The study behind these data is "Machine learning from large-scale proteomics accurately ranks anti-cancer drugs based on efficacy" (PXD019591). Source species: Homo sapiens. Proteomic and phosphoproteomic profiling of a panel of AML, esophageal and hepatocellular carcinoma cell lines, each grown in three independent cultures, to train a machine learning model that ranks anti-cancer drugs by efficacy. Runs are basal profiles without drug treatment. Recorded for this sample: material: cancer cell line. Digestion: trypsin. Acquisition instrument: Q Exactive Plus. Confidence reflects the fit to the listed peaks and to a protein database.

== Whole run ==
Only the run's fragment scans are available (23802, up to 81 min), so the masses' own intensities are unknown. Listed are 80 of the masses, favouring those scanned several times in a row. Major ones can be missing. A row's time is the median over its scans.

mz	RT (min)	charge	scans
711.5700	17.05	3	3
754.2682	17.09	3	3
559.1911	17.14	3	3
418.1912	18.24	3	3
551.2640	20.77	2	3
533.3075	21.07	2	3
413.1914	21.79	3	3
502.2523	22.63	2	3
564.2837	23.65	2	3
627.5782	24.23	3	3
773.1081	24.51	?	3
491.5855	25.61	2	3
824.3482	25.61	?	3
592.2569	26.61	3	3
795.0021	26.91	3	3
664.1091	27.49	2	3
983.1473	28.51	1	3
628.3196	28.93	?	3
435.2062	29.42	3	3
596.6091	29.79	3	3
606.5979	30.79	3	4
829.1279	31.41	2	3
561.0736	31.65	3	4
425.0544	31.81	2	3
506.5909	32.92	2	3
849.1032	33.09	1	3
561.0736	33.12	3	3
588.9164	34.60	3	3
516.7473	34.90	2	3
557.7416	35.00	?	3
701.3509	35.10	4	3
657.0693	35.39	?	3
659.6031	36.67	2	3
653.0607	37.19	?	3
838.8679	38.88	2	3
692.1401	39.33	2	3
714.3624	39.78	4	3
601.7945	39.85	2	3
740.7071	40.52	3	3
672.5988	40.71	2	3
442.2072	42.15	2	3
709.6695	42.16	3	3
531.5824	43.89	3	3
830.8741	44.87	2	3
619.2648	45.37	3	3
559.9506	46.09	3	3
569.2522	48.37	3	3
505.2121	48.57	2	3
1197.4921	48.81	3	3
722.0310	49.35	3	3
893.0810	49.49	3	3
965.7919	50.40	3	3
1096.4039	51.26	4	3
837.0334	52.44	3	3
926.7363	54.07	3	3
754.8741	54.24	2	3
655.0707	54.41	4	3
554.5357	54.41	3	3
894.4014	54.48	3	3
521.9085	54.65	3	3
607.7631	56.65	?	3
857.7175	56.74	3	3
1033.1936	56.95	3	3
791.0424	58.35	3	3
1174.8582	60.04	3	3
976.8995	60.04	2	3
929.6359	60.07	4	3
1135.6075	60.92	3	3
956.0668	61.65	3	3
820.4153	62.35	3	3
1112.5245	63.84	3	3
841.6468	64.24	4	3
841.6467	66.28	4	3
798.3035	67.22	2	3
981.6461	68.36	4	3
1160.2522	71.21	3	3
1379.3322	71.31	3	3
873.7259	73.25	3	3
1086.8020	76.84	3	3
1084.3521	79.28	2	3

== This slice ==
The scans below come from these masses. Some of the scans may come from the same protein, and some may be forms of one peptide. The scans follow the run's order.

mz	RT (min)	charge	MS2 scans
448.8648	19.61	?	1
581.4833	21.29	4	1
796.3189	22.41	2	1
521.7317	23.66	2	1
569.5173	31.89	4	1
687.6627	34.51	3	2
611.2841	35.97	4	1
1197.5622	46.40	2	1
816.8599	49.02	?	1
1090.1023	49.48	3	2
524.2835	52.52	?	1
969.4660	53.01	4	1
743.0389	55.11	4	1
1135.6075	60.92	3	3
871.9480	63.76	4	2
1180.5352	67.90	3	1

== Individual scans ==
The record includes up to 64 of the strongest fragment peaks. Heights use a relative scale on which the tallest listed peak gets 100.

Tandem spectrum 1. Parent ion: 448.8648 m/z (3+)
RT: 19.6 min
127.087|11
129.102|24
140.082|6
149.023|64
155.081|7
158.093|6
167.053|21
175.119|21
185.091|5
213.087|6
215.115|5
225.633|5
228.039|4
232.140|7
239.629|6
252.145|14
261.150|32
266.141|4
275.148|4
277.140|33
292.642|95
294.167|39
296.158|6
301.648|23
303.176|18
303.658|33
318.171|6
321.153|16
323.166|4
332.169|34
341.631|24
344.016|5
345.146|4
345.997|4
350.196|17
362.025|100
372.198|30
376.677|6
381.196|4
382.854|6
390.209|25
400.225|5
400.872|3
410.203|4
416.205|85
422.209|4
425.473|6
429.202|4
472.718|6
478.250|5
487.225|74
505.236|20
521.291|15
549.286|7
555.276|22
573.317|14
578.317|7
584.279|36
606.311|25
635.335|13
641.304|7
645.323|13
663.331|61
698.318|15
Peak labels: 127.087 is int. GP-28 | 155.081 is int. GP | 158.093 is y1-17 | 175.119 is y1 | 185.091 is int. PS | 213.087 is int. PD | 215.115 is y2-17 | 232.140 is y2 | 239.629 is b4^2 | 266.141 is b5-18^2 | 275.148 is b5^2 | 277.140 is b2-17 | 292.642 is y6-98^2 | 294.167 is b2 | 303.176 is y3 | 303.658 is b6^2 | 321.153 is y7-98^2 | 323.166 is b7-18^2 | 332.169 is b7^2 | 341.631 is y6^2 | 372.198 is y4-98 | 416.205 is precursor-98^3 | 429.202 is b9-18^2 | 472.718 is b10-98^2 | 478.250 is b4 | 487.225 is y5-98 | 521.291 is a5 | 549.286 is b5 | 555.276 is y12-98^2 | 578.317 is a6 | 584.279 is y6-98 | 606.311 is b6 | 635.335 is a7 | 641.304 is y7-98 | 645.323 is b7-18 | 663.331 is b7 | 698.318 is y8-98
Candidate sequences:
#1 HRPSAGGPDS[Phospho]AGR: 99%
Source protein: 1-phosphatidylinositol 4,5-bisphosphate phosphodiesterase beta-3 (PLCB3, Q01970)

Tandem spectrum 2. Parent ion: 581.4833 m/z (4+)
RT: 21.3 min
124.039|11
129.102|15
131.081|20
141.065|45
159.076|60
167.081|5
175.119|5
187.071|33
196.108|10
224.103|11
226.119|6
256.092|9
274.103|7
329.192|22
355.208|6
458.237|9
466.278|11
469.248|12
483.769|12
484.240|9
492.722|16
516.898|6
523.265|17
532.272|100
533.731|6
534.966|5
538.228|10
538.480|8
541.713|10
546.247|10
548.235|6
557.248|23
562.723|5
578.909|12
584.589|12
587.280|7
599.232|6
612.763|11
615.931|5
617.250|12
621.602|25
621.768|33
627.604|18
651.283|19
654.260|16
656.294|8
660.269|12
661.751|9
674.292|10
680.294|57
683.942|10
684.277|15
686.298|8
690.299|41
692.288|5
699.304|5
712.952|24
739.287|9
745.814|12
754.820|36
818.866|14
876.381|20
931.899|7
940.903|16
Peak labels: 159.076 is a2 | 175.119 is y1 | 187.071 is b2 | 256.092 is b3-18 | 274.103 is b3 | 329.192 is y3 | 458.237 is y4 | 534.966 is y18^4 | 541.713 is y9^2 | 557.248 is y10-98^2 | 578.909 is y14^3 | 587.280 is y5 | 617.250 is y15^3 | 621.768 is y11-98^2 | 656.294 is y6-98 | 660.269 is y16^3 | 661.751 is y11-18^2 | 683.942 is y17^3 | 684.277 is y17^3 13C | 690.299 is y12-98^2 | 712.952 is y18^3 | 739.287 is y12^2 | 754.820 is y13-98^2 | 818.866 is y14-98^2 | 876.381 is y15-98^2 | 940.903 is y16-98^2
Candidate sequences:
#1 GESAEDKEHEEGRDS[Phospho]EEGPR: 99%
Source protein: Hepatoma-derived growth factor-related protein 2 (HDGFL2, Q7Z4V5)

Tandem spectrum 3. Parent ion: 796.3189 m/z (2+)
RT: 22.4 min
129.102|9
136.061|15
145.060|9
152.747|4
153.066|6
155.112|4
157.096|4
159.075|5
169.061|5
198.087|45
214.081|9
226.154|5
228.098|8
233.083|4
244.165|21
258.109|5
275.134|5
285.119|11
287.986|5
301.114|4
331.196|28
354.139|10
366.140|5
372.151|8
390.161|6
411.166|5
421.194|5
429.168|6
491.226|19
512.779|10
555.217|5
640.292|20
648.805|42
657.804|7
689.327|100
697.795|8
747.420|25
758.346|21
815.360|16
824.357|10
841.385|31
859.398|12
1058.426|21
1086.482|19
Peak labels: 129.102 is y1-18 | 145.060 is b2 | 159.075 is int. SA | 198.087 is b3-18 | 226.154 is y2-18 | 244.165 is y2 | 285.119 is b4-18 | 331.196 is y3 | 372.151 is b5-18 | 390.161 is b5 | 429.168 is b6-18 | 491.226 is y4 | 689.327 is y6 | 758.346 is y7-98 | 859.398 is y8-98 | 1058.426 is y9
Candidate sequences:
#1 GSASSGSTTS[Phospho]PTC[Carbamidomethyl]SPK: 98%
Source protein: Sterile alpha motif domain-containing protein 14 (SAMD14, Q8IZD0)

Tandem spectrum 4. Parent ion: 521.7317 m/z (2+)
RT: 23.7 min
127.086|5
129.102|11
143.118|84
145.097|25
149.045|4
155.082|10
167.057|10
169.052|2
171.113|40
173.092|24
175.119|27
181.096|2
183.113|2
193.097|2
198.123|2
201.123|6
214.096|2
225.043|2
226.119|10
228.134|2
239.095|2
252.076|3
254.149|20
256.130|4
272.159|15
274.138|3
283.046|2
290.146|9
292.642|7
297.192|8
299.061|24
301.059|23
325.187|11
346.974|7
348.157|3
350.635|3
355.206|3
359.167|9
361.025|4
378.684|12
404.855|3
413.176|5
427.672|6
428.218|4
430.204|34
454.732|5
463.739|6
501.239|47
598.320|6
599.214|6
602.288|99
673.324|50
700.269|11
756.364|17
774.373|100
Peak labels: 143.118 is a2 | 145.097 is int. TA-28 | 155.082 is int. TA-18 | 171.113 is b2 | 173.092 is int. TA | 175.119 is y1 | 183.113 is int. VT-18 | 201.123 is int. VT | 254.149 is b3-18 | 256.130 is int. TAT-18 | 272.159 is b3 | 274.138 is int. TAT | 290.146 is y2 | 325.187 is b4-18 | 350.635 is y6^2 | 359.167 is y3-98 | 427.672 is y8-18^2 | 430.204 is y4-98 | 501.239 is y5-98 | 599.214 is y5 | 602.288 is y6-98 | 673.324 is y7-98 | 700.269 is y6 | 774.373 is y8-98
Candidate sequences:
#1 AVTATAAS[Phospho]DR: 99%
Source protein: Hepatoma-derived growth factor-related protein 2 (HDGFL2, Q7Z4V5)

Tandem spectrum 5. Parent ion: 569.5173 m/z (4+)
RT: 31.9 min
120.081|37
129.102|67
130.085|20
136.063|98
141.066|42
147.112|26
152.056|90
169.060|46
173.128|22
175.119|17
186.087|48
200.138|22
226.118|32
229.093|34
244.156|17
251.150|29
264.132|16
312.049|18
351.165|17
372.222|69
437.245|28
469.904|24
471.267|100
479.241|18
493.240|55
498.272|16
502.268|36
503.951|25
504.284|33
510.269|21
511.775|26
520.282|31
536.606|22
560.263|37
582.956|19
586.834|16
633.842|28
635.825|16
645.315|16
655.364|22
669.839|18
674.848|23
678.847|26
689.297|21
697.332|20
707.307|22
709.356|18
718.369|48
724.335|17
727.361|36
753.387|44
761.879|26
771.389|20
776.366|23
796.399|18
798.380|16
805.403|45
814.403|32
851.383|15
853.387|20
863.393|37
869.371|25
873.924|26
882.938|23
Peak labels: 120.081 is immonium F | 129.102 is y1-18 | 130.085 is y1-17 | 147.112 is y1 | 169.060 is b2-17 | 186.087 is b2 | 372.222 is y3 | 560.263 is y9^2 | 678.847 is y12-98^2 | 697.332 is y18^3 | 707.307 is b7-17 | 724.335 is b7 | 727.361 is y13-98^2 | 771.389 is y7-98 | 776.366 is y13^2 | 814.403 is y15-98^2 | 863.393 is y15^2 | 869.371 is y7 | 882.938 is y16-98^2
Candidate sequences:
#1 ANNIHSSPSFTHLDKSS[Phospho]PQK: 70%
#2 ANNIHSSPSFTHLDKS[Phospho]SPQK: 20%
The site of the modification is ambiguous.
Source protein: Microcephalin (MCPH1, Q8NEM0)

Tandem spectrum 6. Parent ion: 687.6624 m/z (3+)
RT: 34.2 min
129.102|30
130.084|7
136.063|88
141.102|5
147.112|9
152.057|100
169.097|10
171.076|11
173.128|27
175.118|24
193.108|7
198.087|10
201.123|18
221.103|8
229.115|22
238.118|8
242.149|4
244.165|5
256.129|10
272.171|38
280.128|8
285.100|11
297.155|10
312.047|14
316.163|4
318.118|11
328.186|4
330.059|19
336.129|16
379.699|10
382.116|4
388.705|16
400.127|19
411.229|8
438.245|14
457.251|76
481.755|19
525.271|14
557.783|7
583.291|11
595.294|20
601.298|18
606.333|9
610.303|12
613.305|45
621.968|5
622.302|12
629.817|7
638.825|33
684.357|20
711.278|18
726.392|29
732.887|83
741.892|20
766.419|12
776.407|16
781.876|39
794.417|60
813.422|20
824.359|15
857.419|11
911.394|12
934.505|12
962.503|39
Peak labels: 175.118 is y1 | 238.118 is int. GPT-18 | 256.129 is int. GPT | 388.705 is b8-18^2 | 457.251 is y4 | 481.755 is b10^2 | 525.271 is b11^2 | 606.333 is b6 | 610.303 is b13-18^2 | 613.305 is y6-98 | 711.278 is y6 | 726.392 is y7-98 | 766.419 is a8 | 776.407 is b8-18 | 794.417 is b8 | 813.422 is y8-98 | 824.359 is y7 | 911.394 is y8 | 934.505 is a10 | 962.503 is b10
Candidate sequences:
#1 RPPGPTTSPASTSLSS[Phospho]PGQR: 85%
#2 RPPGPTTSPASTSLS[Phospho]SPGQR: 5%
The site of the modification is ambiguous.
Source protein: 1-phosphatidylinositol 4,5-bisphosphate phosphodiesterase beta-3 (PLCB3, Q01970)

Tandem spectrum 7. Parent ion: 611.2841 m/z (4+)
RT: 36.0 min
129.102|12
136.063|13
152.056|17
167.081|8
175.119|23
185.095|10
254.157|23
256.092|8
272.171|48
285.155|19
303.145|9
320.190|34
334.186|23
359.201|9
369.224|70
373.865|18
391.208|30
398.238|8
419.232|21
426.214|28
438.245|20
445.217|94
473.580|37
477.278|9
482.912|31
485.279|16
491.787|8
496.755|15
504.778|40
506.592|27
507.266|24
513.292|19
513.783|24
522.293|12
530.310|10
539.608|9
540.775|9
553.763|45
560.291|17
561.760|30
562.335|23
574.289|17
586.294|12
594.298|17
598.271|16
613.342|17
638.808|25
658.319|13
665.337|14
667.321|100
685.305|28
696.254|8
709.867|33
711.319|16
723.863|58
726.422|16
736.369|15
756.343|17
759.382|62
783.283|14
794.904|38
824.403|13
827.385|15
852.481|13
Peak labels: 175.119 is y1 | 272.171 is y2 | 303.145 is b2-17 | 334.186 is b5^2 | 369.224 is y3 | 391.208 is b6^2 | 426.214 is b11^3 | 438.245 is y4-98 | 445.217 is b12^3 | 482.912 is b13^3 | 496.755 is b9-18^2 | 506.592 is b14^3 | 530.310 is b4 | 574.289 is b10^2 | 598.271 is y5-98 | 638.808 is b11^2 | 658.319 is b12-18^2 | 667.321 is b12^2 | 685.305 is y6-98 | 696.254 is y5 | 723.863 is b13^2 | 756.343 is y7-98 | 759.382 is b14^2 | 783.283 is y6 | 794.904 is b15^2 | 827.385 is y8-98
Candidate sequences:
#1 YRPLHNAASHEGLAAASC[Carbamidomethyl]S[Phospho]PPR: 99%
Source protein: Sterile alpha motif domain-containing protein 14 (SAMD14, Q8IZD0)

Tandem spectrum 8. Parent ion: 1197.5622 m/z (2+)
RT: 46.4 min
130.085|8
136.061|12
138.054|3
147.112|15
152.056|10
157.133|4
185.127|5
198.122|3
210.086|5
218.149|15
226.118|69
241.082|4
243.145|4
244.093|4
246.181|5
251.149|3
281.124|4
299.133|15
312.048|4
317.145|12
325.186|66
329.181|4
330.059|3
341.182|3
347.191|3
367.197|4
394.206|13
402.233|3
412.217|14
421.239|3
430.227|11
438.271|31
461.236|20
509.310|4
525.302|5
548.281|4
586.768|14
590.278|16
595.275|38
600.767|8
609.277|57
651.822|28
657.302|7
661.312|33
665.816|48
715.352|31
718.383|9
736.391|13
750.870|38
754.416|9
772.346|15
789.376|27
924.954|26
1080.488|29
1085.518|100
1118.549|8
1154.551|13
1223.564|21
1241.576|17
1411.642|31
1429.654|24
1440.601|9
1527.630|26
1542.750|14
Peak labels: 130.085 is y1-17 | 147.112 is y1 | 218.149 is y2 | 317.145 is int. GSTA | 325.186 is int. PQV | 329.181 is y3-18 | 341.182 is b4-18 | 347.191 is y3 | 402.233 is a5 | 412.217 is b5-18 | 430.227 is b5 | 438.271 is int. PQVL | 461.236 is y4 | 525.302 is int. PQVLS | 590.278 is y5 | 661.312 is y6 | 736.391 is b8-18 | 754.416 is b8 | 772.346 is y7-17 | 789.376 is y7 | 1085.518 is y10 | 1154.551 is y11-98 | 1241.576 is y12-98 | 1429.654 is y14-98 | 1440.601 is y13 | 1527.630 is y14 | 1542.750 is y15-98
Candidate sequences:
#1 LGSTAPQVLSTSS[Phospho]PAQQAENEAK: 95%
Source protein: NSFL1 cofactor p47 (NSFL1C, Q9UNZ2)

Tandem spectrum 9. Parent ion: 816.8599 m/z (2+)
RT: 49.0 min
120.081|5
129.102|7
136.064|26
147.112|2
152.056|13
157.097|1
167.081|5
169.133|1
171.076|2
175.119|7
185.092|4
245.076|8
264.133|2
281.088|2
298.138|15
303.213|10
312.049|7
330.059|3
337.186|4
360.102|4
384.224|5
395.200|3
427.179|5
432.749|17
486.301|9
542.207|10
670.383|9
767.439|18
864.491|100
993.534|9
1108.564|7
Peak labels: 157.097 is int. PS-28 | 167.081 is int. PS-18 | 175.119 is y1 | 185.092 is int. PS | 245.076 is int. DE | 281.088 is b2 | 298.138 is b3-98 | 360.102 is int. DED | 384.224 is y7^2 | 427.179 is b4-98 | 432.749 is y8^2 | 486.301 is y4 | 542.207 is b5-98 | 670.383 is y6 | 767.439 is y7 | 864.491 is y8 | 993.534 is y9 | 1108.564 is y10
Candidate sequences:
#1 S[Phospho]LDEDEPPPSPLTR: 99%
Source protein: Sterile alpha motif domain-containing protein 14 (SAMD14, Q8IZD0)

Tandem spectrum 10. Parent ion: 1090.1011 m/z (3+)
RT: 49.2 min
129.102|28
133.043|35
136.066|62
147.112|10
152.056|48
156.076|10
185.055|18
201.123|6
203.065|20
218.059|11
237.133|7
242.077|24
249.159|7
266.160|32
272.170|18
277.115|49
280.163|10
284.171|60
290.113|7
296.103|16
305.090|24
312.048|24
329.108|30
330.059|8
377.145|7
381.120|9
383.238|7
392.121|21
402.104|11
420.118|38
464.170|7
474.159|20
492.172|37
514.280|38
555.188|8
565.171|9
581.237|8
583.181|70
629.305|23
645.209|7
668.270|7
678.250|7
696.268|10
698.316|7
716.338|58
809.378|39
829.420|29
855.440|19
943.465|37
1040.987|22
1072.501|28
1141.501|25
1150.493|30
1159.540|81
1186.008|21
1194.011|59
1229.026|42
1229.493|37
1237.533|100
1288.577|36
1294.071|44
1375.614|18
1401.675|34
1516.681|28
Peak labels: no assignments
Candidate sequences: unknown

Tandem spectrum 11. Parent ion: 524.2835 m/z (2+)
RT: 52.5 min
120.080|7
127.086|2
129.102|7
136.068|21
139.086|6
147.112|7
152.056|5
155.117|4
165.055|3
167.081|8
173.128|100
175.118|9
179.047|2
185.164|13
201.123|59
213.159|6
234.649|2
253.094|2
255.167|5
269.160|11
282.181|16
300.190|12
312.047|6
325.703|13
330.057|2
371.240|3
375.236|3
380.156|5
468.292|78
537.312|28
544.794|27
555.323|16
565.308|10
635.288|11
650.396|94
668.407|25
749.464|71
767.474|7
Peak labels: 173.128 is a2 | 175.118 is y1 | 185.164 is int. LV-28 | 201.123 is b2 | 213.159 is int. LV | 234.649 is y4^2 | 269.160 is y5-98^2 | 282.181 is b3-18 | 300.190 is b3 | 325.703 is y6-98^2 | 371.240 is y3 | 375.236 is y7-98^2 | 380.156 is int. VIS[Phospho] | 468.292 is y4 | 537.312 is y5-98 | 635.288 is y5 | 650.396 is y6-98 | 749.464 is y7-98
Candidate sequences:
#1 SLVIS[Phospho]PPVR: 99%
Source protein: Bridging integrator 2 (BIN2, Q9UBW5)

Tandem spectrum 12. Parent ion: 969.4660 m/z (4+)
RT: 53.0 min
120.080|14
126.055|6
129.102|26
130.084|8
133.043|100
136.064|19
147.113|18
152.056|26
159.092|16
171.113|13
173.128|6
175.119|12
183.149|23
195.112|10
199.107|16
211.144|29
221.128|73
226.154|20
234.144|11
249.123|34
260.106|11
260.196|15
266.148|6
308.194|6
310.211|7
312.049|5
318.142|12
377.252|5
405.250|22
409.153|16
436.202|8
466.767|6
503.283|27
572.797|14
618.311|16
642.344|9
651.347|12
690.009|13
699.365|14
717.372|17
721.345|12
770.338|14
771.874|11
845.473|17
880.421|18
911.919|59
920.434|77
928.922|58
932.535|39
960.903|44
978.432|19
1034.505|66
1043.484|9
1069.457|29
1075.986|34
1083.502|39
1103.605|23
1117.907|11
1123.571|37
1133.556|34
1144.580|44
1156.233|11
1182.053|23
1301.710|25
Peak labels: 120.080 is immonium F | 129.102 is y1-18 | 130.084 is y1-17 | 133.043 is immonium C(cam) | 147.113 is y1 | 221.128 is a2 | 249.123 is b2 | 260.196 is y2 | 308.194 is int. PPL | 310.211 is int. PLV | 405.250 is int. PPPL | 409.153 is b3 | 503.283 is y4 | 572.797 is y10^2 | 618.311 is y5 | 699.365 is y6-18 | 717.372 is y6 | 721.345 is y14-98^2 | 770.338 is y14^2 | 771.874 is y15-98^2 | 845.473 is y7 | 978.432 is y18^2 | 1034.505 is y20-98^2 | 1083.502 is y20^2 | 1133.556 is y22-98^2 | 1144.580 is y10 | 1156.233 is y33^3
Candidate sequences:
#1 TFC[Carbamidomethyl]PPPLPKPSSTTPTPLVSETGGNS[Phospho]PSDKVDNELK: 90%
Source protein: Glutamine and serine-rich protein 1 (QSER1, Q2KHR3)

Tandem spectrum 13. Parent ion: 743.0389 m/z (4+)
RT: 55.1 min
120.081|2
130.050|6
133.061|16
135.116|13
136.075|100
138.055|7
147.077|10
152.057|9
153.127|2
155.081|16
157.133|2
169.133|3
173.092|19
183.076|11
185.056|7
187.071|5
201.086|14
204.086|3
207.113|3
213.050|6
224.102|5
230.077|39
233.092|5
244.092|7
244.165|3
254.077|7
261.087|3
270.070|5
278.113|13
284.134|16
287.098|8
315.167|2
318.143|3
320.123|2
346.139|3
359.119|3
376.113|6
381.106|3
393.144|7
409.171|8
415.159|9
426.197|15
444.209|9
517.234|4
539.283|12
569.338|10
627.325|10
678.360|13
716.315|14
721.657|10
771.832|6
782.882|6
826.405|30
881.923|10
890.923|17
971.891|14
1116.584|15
Peak labels: no assignments
Candidate sequences: no confident match

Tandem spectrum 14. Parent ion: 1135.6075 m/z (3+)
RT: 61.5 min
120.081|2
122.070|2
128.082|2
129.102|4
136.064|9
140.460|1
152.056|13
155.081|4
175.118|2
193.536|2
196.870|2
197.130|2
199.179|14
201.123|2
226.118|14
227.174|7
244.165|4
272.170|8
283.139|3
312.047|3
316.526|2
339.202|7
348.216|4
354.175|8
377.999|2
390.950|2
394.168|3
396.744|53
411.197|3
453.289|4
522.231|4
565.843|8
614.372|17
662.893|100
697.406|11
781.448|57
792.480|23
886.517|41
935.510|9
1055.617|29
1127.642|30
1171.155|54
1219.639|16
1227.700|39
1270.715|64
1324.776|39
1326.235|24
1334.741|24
Peak labels: 155.081 is int. GP | 175.118 is y1 | 199.179 is a2 | 201.123 is int. SL | 226.118 is int. PQ | 227.174 is b2 | 272.170 is y2 | 283.139 is int. GPQ | 339.202 is int. PLQ | 348.216 is y6^2 | 354.175 is int. PQQ | 396.744 is y7^2 | 411.197 is int. GPQQ | 453.289 is y8^2 | 565.843 is y10^2 | 614.372 is y11^2 | 662.893 is y12^2 | 697.406 is y13-98^2 | 781.448 is y15-98^2 | 792.480 is y7 | 886.517 is y17-98^2 | 935.510 is y17^2 | 1055.617 is y20-98^2 | 1127.642 is y22-98^2 | 1171.155 is y23-98^2 | 1227.700 is y24-98^2 | 1324.776 is y12
Candidate sequences:
#1 ILEGPQQSLSGSPLQPIPAS[Phospho]PPPQIPPGLRPR: 99%
Source protein: DNA-directed RNA polymerase I subunit RPA34 (POLR1G, O15446)

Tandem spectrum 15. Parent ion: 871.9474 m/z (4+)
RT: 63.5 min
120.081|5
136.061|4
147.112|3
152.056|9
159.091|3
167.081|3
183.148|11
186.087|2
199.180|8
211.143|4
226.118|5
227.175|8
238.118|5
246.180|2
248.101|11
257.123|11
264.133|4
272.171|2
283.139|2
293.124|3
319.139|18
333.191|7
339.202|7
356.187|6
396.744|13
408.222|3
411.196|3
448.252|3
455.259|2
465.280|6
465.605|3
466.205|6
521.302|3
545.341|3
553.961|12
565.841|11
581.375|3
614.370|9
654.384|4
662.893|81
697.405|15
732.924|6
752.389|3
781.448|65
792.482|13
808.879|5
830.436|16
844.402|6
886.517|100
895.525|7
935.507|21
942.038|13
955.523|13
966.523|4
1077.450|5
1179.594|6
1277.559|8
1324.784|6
Relative to scan 14, this peptide measures about 79.96 Da heavier. Recurring here: that scan's y2, y7, y7^2, y10^2, y11^2, y12, y12^2 and y17^2.
Peak labels: 183.148 is int. PL-28 | 199.180 is a2 | 211.143 is int. PL | 226.118 is int. PQ | 227.175 is b2 | 257.123 is int. QQ | 272.171 is y2 | 283.139 is int. GPQ | 339.202 is int. PLQ | 396.744 is y7^2 | 411.196 is int. GPQQ | 553.961 is y15^3 | 565.841 is y10^2 | 614.370 is y11^2 | 654.384 is y12-17^2 | 662.893 is y12^2 | 697.405 is y13-98^2 | 732.924 is y14-98^2 | 781.448 is y15-98^2 | 792.482 is y7 | 830.436 is y15^2 | 886.517 is y17-98^2 | 935.507 is y17^2 | 966.523 is b9 | 1179.594 is b12-98 | 1324.784 is y12
Candidate sequences:
#1 ILEGPQQSLSGS[Phospho]PLQPIPAS[Phospho]PPPQIPPGLRPR: 60%
#2 ILEGPQQSLS[Phospho]GSPLQPIPAS[Phospho]PPPQIPPGLRPR: 20%
The site of the modification is ambiguous.
Source protein: DNA-directed RNA polymerase I subunit RPA34 (POLR1G, O15446)

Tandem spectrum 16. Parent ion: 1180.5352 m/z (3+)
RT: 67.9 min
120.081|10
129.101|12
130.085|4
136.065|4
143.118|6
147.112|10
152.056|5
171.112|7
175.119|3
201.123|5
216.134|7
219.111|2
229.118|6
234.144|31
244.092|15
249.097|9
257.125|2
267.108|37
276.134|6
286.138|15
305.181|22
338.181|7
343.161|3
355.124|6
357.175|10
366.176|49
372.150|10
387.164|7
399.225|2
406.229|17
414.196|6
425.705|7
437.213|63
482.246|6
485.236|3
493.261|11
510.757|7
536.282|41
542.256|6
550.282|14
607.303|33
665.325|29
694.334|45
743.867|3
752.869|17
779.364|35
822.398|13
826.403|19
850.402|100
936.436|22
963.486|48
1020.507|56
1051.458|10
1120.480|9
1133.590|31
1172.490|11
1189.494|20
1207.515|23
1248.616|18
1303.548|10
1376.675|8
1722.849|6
Peak labels: 120.081 is immonium F | 129.101 is y1-18 | 130.085 is y1-17 | 143.118 is int. VA-28 | 147.112 is y1 | 171.112 is int. VA | 201.123 is int. VE-28 | 216.134 is y2-18 | 219.111 is b4^2 | 229.118 is int. VE | 234.144 is y2 | 244.092 is int. EN | 249.097 is b2-18 | 257.125 is int. QQ | 267.108 is b2 | 276.134 is int. QF | 286.138 is int. GLD | 305.181 is y3 | 338.181 is a3 | 343.161 is int. VEN | 357.175 is int. LDQ | 366.176 is b3 | 372.150 is int. DQQ | 387.164 is int. NQSG | 399.225 is int. VAVE | 406.229 is y4 | 414.196 is int. AVEN | 425.705 is b8^2 | 437.213 is b4 | 482.246 is b9^2 | 485.236 is int. LDQQ | 493.261 is y5 | 510.757 is b10^2 | 536.282 is b5 | 550.282 is y6 | 607.303 is y7 | 665.325 is b6 | 694.334 is y8 | 743.867 is b14-18^2 | 752.869 is b14^2 | 779.364 is b7 | 822.398 is y9 | 826.403 is b15^2 | 850.402 is b8 | 936.436 is y10 | 963.486 is b9 | 1020.507 is b10 | 1051.458 is y11 | 1120.480 is y12-98 | 1133.590 is b11 | 1207.515 is y13-98 | 1248.616 is b12 | 1376.675 is b13 | 1722.849 is b16
Candidate sequences:
#1 [Acetyl]-SHVAVENALGLDQQFAGLDLNSS[Phospho]DNQSGGSTASK: 80%
#2 [Acetyl]-SHVAVENALGLDQQFAGLDLNS[Phospho]SDNQSGGSTASK: 20%
The site of the modification is ambiguous.
Source protein: ATP-dependent RNA helicase DDX3X (DDX3X, O00571)

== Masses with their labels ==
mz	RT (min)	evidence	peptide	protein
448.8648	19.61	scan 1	HRPSAGGPDS[Phospho]AGR	PLCB3
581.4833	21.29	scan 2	GESAEDKEHEEGRDS[Phospho]EEGPR	HDGFL2
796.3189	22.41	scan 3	GSASSGSTTS[Phospho]PTC[Carbamidomethyl]SPK	SAMD14
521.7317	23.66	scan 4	AVTATAAS[Phospho]DR	HDGFL2
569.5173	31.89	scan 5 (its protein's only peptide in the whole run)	ANNIHSSPSFTHLDKSS[Phospho]PQK (site uncertain)	MCPH1 (rests on one peptide)
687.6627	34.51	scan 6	RPPGPTTSPASTSLSS[Phospho]PGQR (site uncertain)	PLCB3
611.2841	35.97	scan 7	YRPLHNAASHEGLAAASC[Carbamidomethyl]S[Phospho]PPR	SAMD14
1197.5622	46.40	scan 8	LGSTAPQVLSTSS[Phospho]PAQQAENEAK	NSFL1C
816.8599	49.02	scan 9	S[Phospho]LDEDEPPPSPLTR	SAMD14
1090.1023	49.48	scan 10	no label	-
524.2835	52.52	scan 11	SLVIS[Phospho]PPVR	BIN2
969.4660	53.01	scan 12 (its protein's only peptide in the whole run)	TFC[Carbamidomethyl]PPPLPKPSSTTPTPLVSETGGNS[Phospho]PSDKVDNELK	QSER1 (rests on one peptide)
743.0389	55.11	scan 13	no label	-
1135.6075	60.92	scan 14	ILEGPQQSLSGSPLQPIPAS[Phospho]PPPQIPPGLRPR	POLR1G
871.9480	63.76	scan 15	ILEGPQQSLSGS[Phospho]PLQPIPAS[Phospho]PPPQIPPGLRPR (site uncertain)	POLR1G
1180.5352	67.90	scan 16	[Acetyl]-SHVAVENALGLDQQFAGLDLNSS[Phospho]DNQSGGSTASK (site uncertain)	DDX3X

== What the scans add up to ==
- Scans 1 and 6: 2 peptides of 1-phosphatidylinositol 4,5-bisphosphate phosphodiesterase beta-3 (PLCB3, Q01970). These scans cover residues 471-483 and 919-938 of its 1234 residues.
- Scans 2 and 4: 2 peptides of Hepatoma-derived growth factor-related protein 2 (HDGFL2, Q7Z4V5). These scans cover residues 130-139 and 611-630 of its 671 residues.
- Scans 3, 7 and 9: 3 peptides of Sterile alpha motif domain-containing protein 14 (SAMD14, Q8IZD0). These scans cover residues 108-143 and 247-262 of its 417 residues.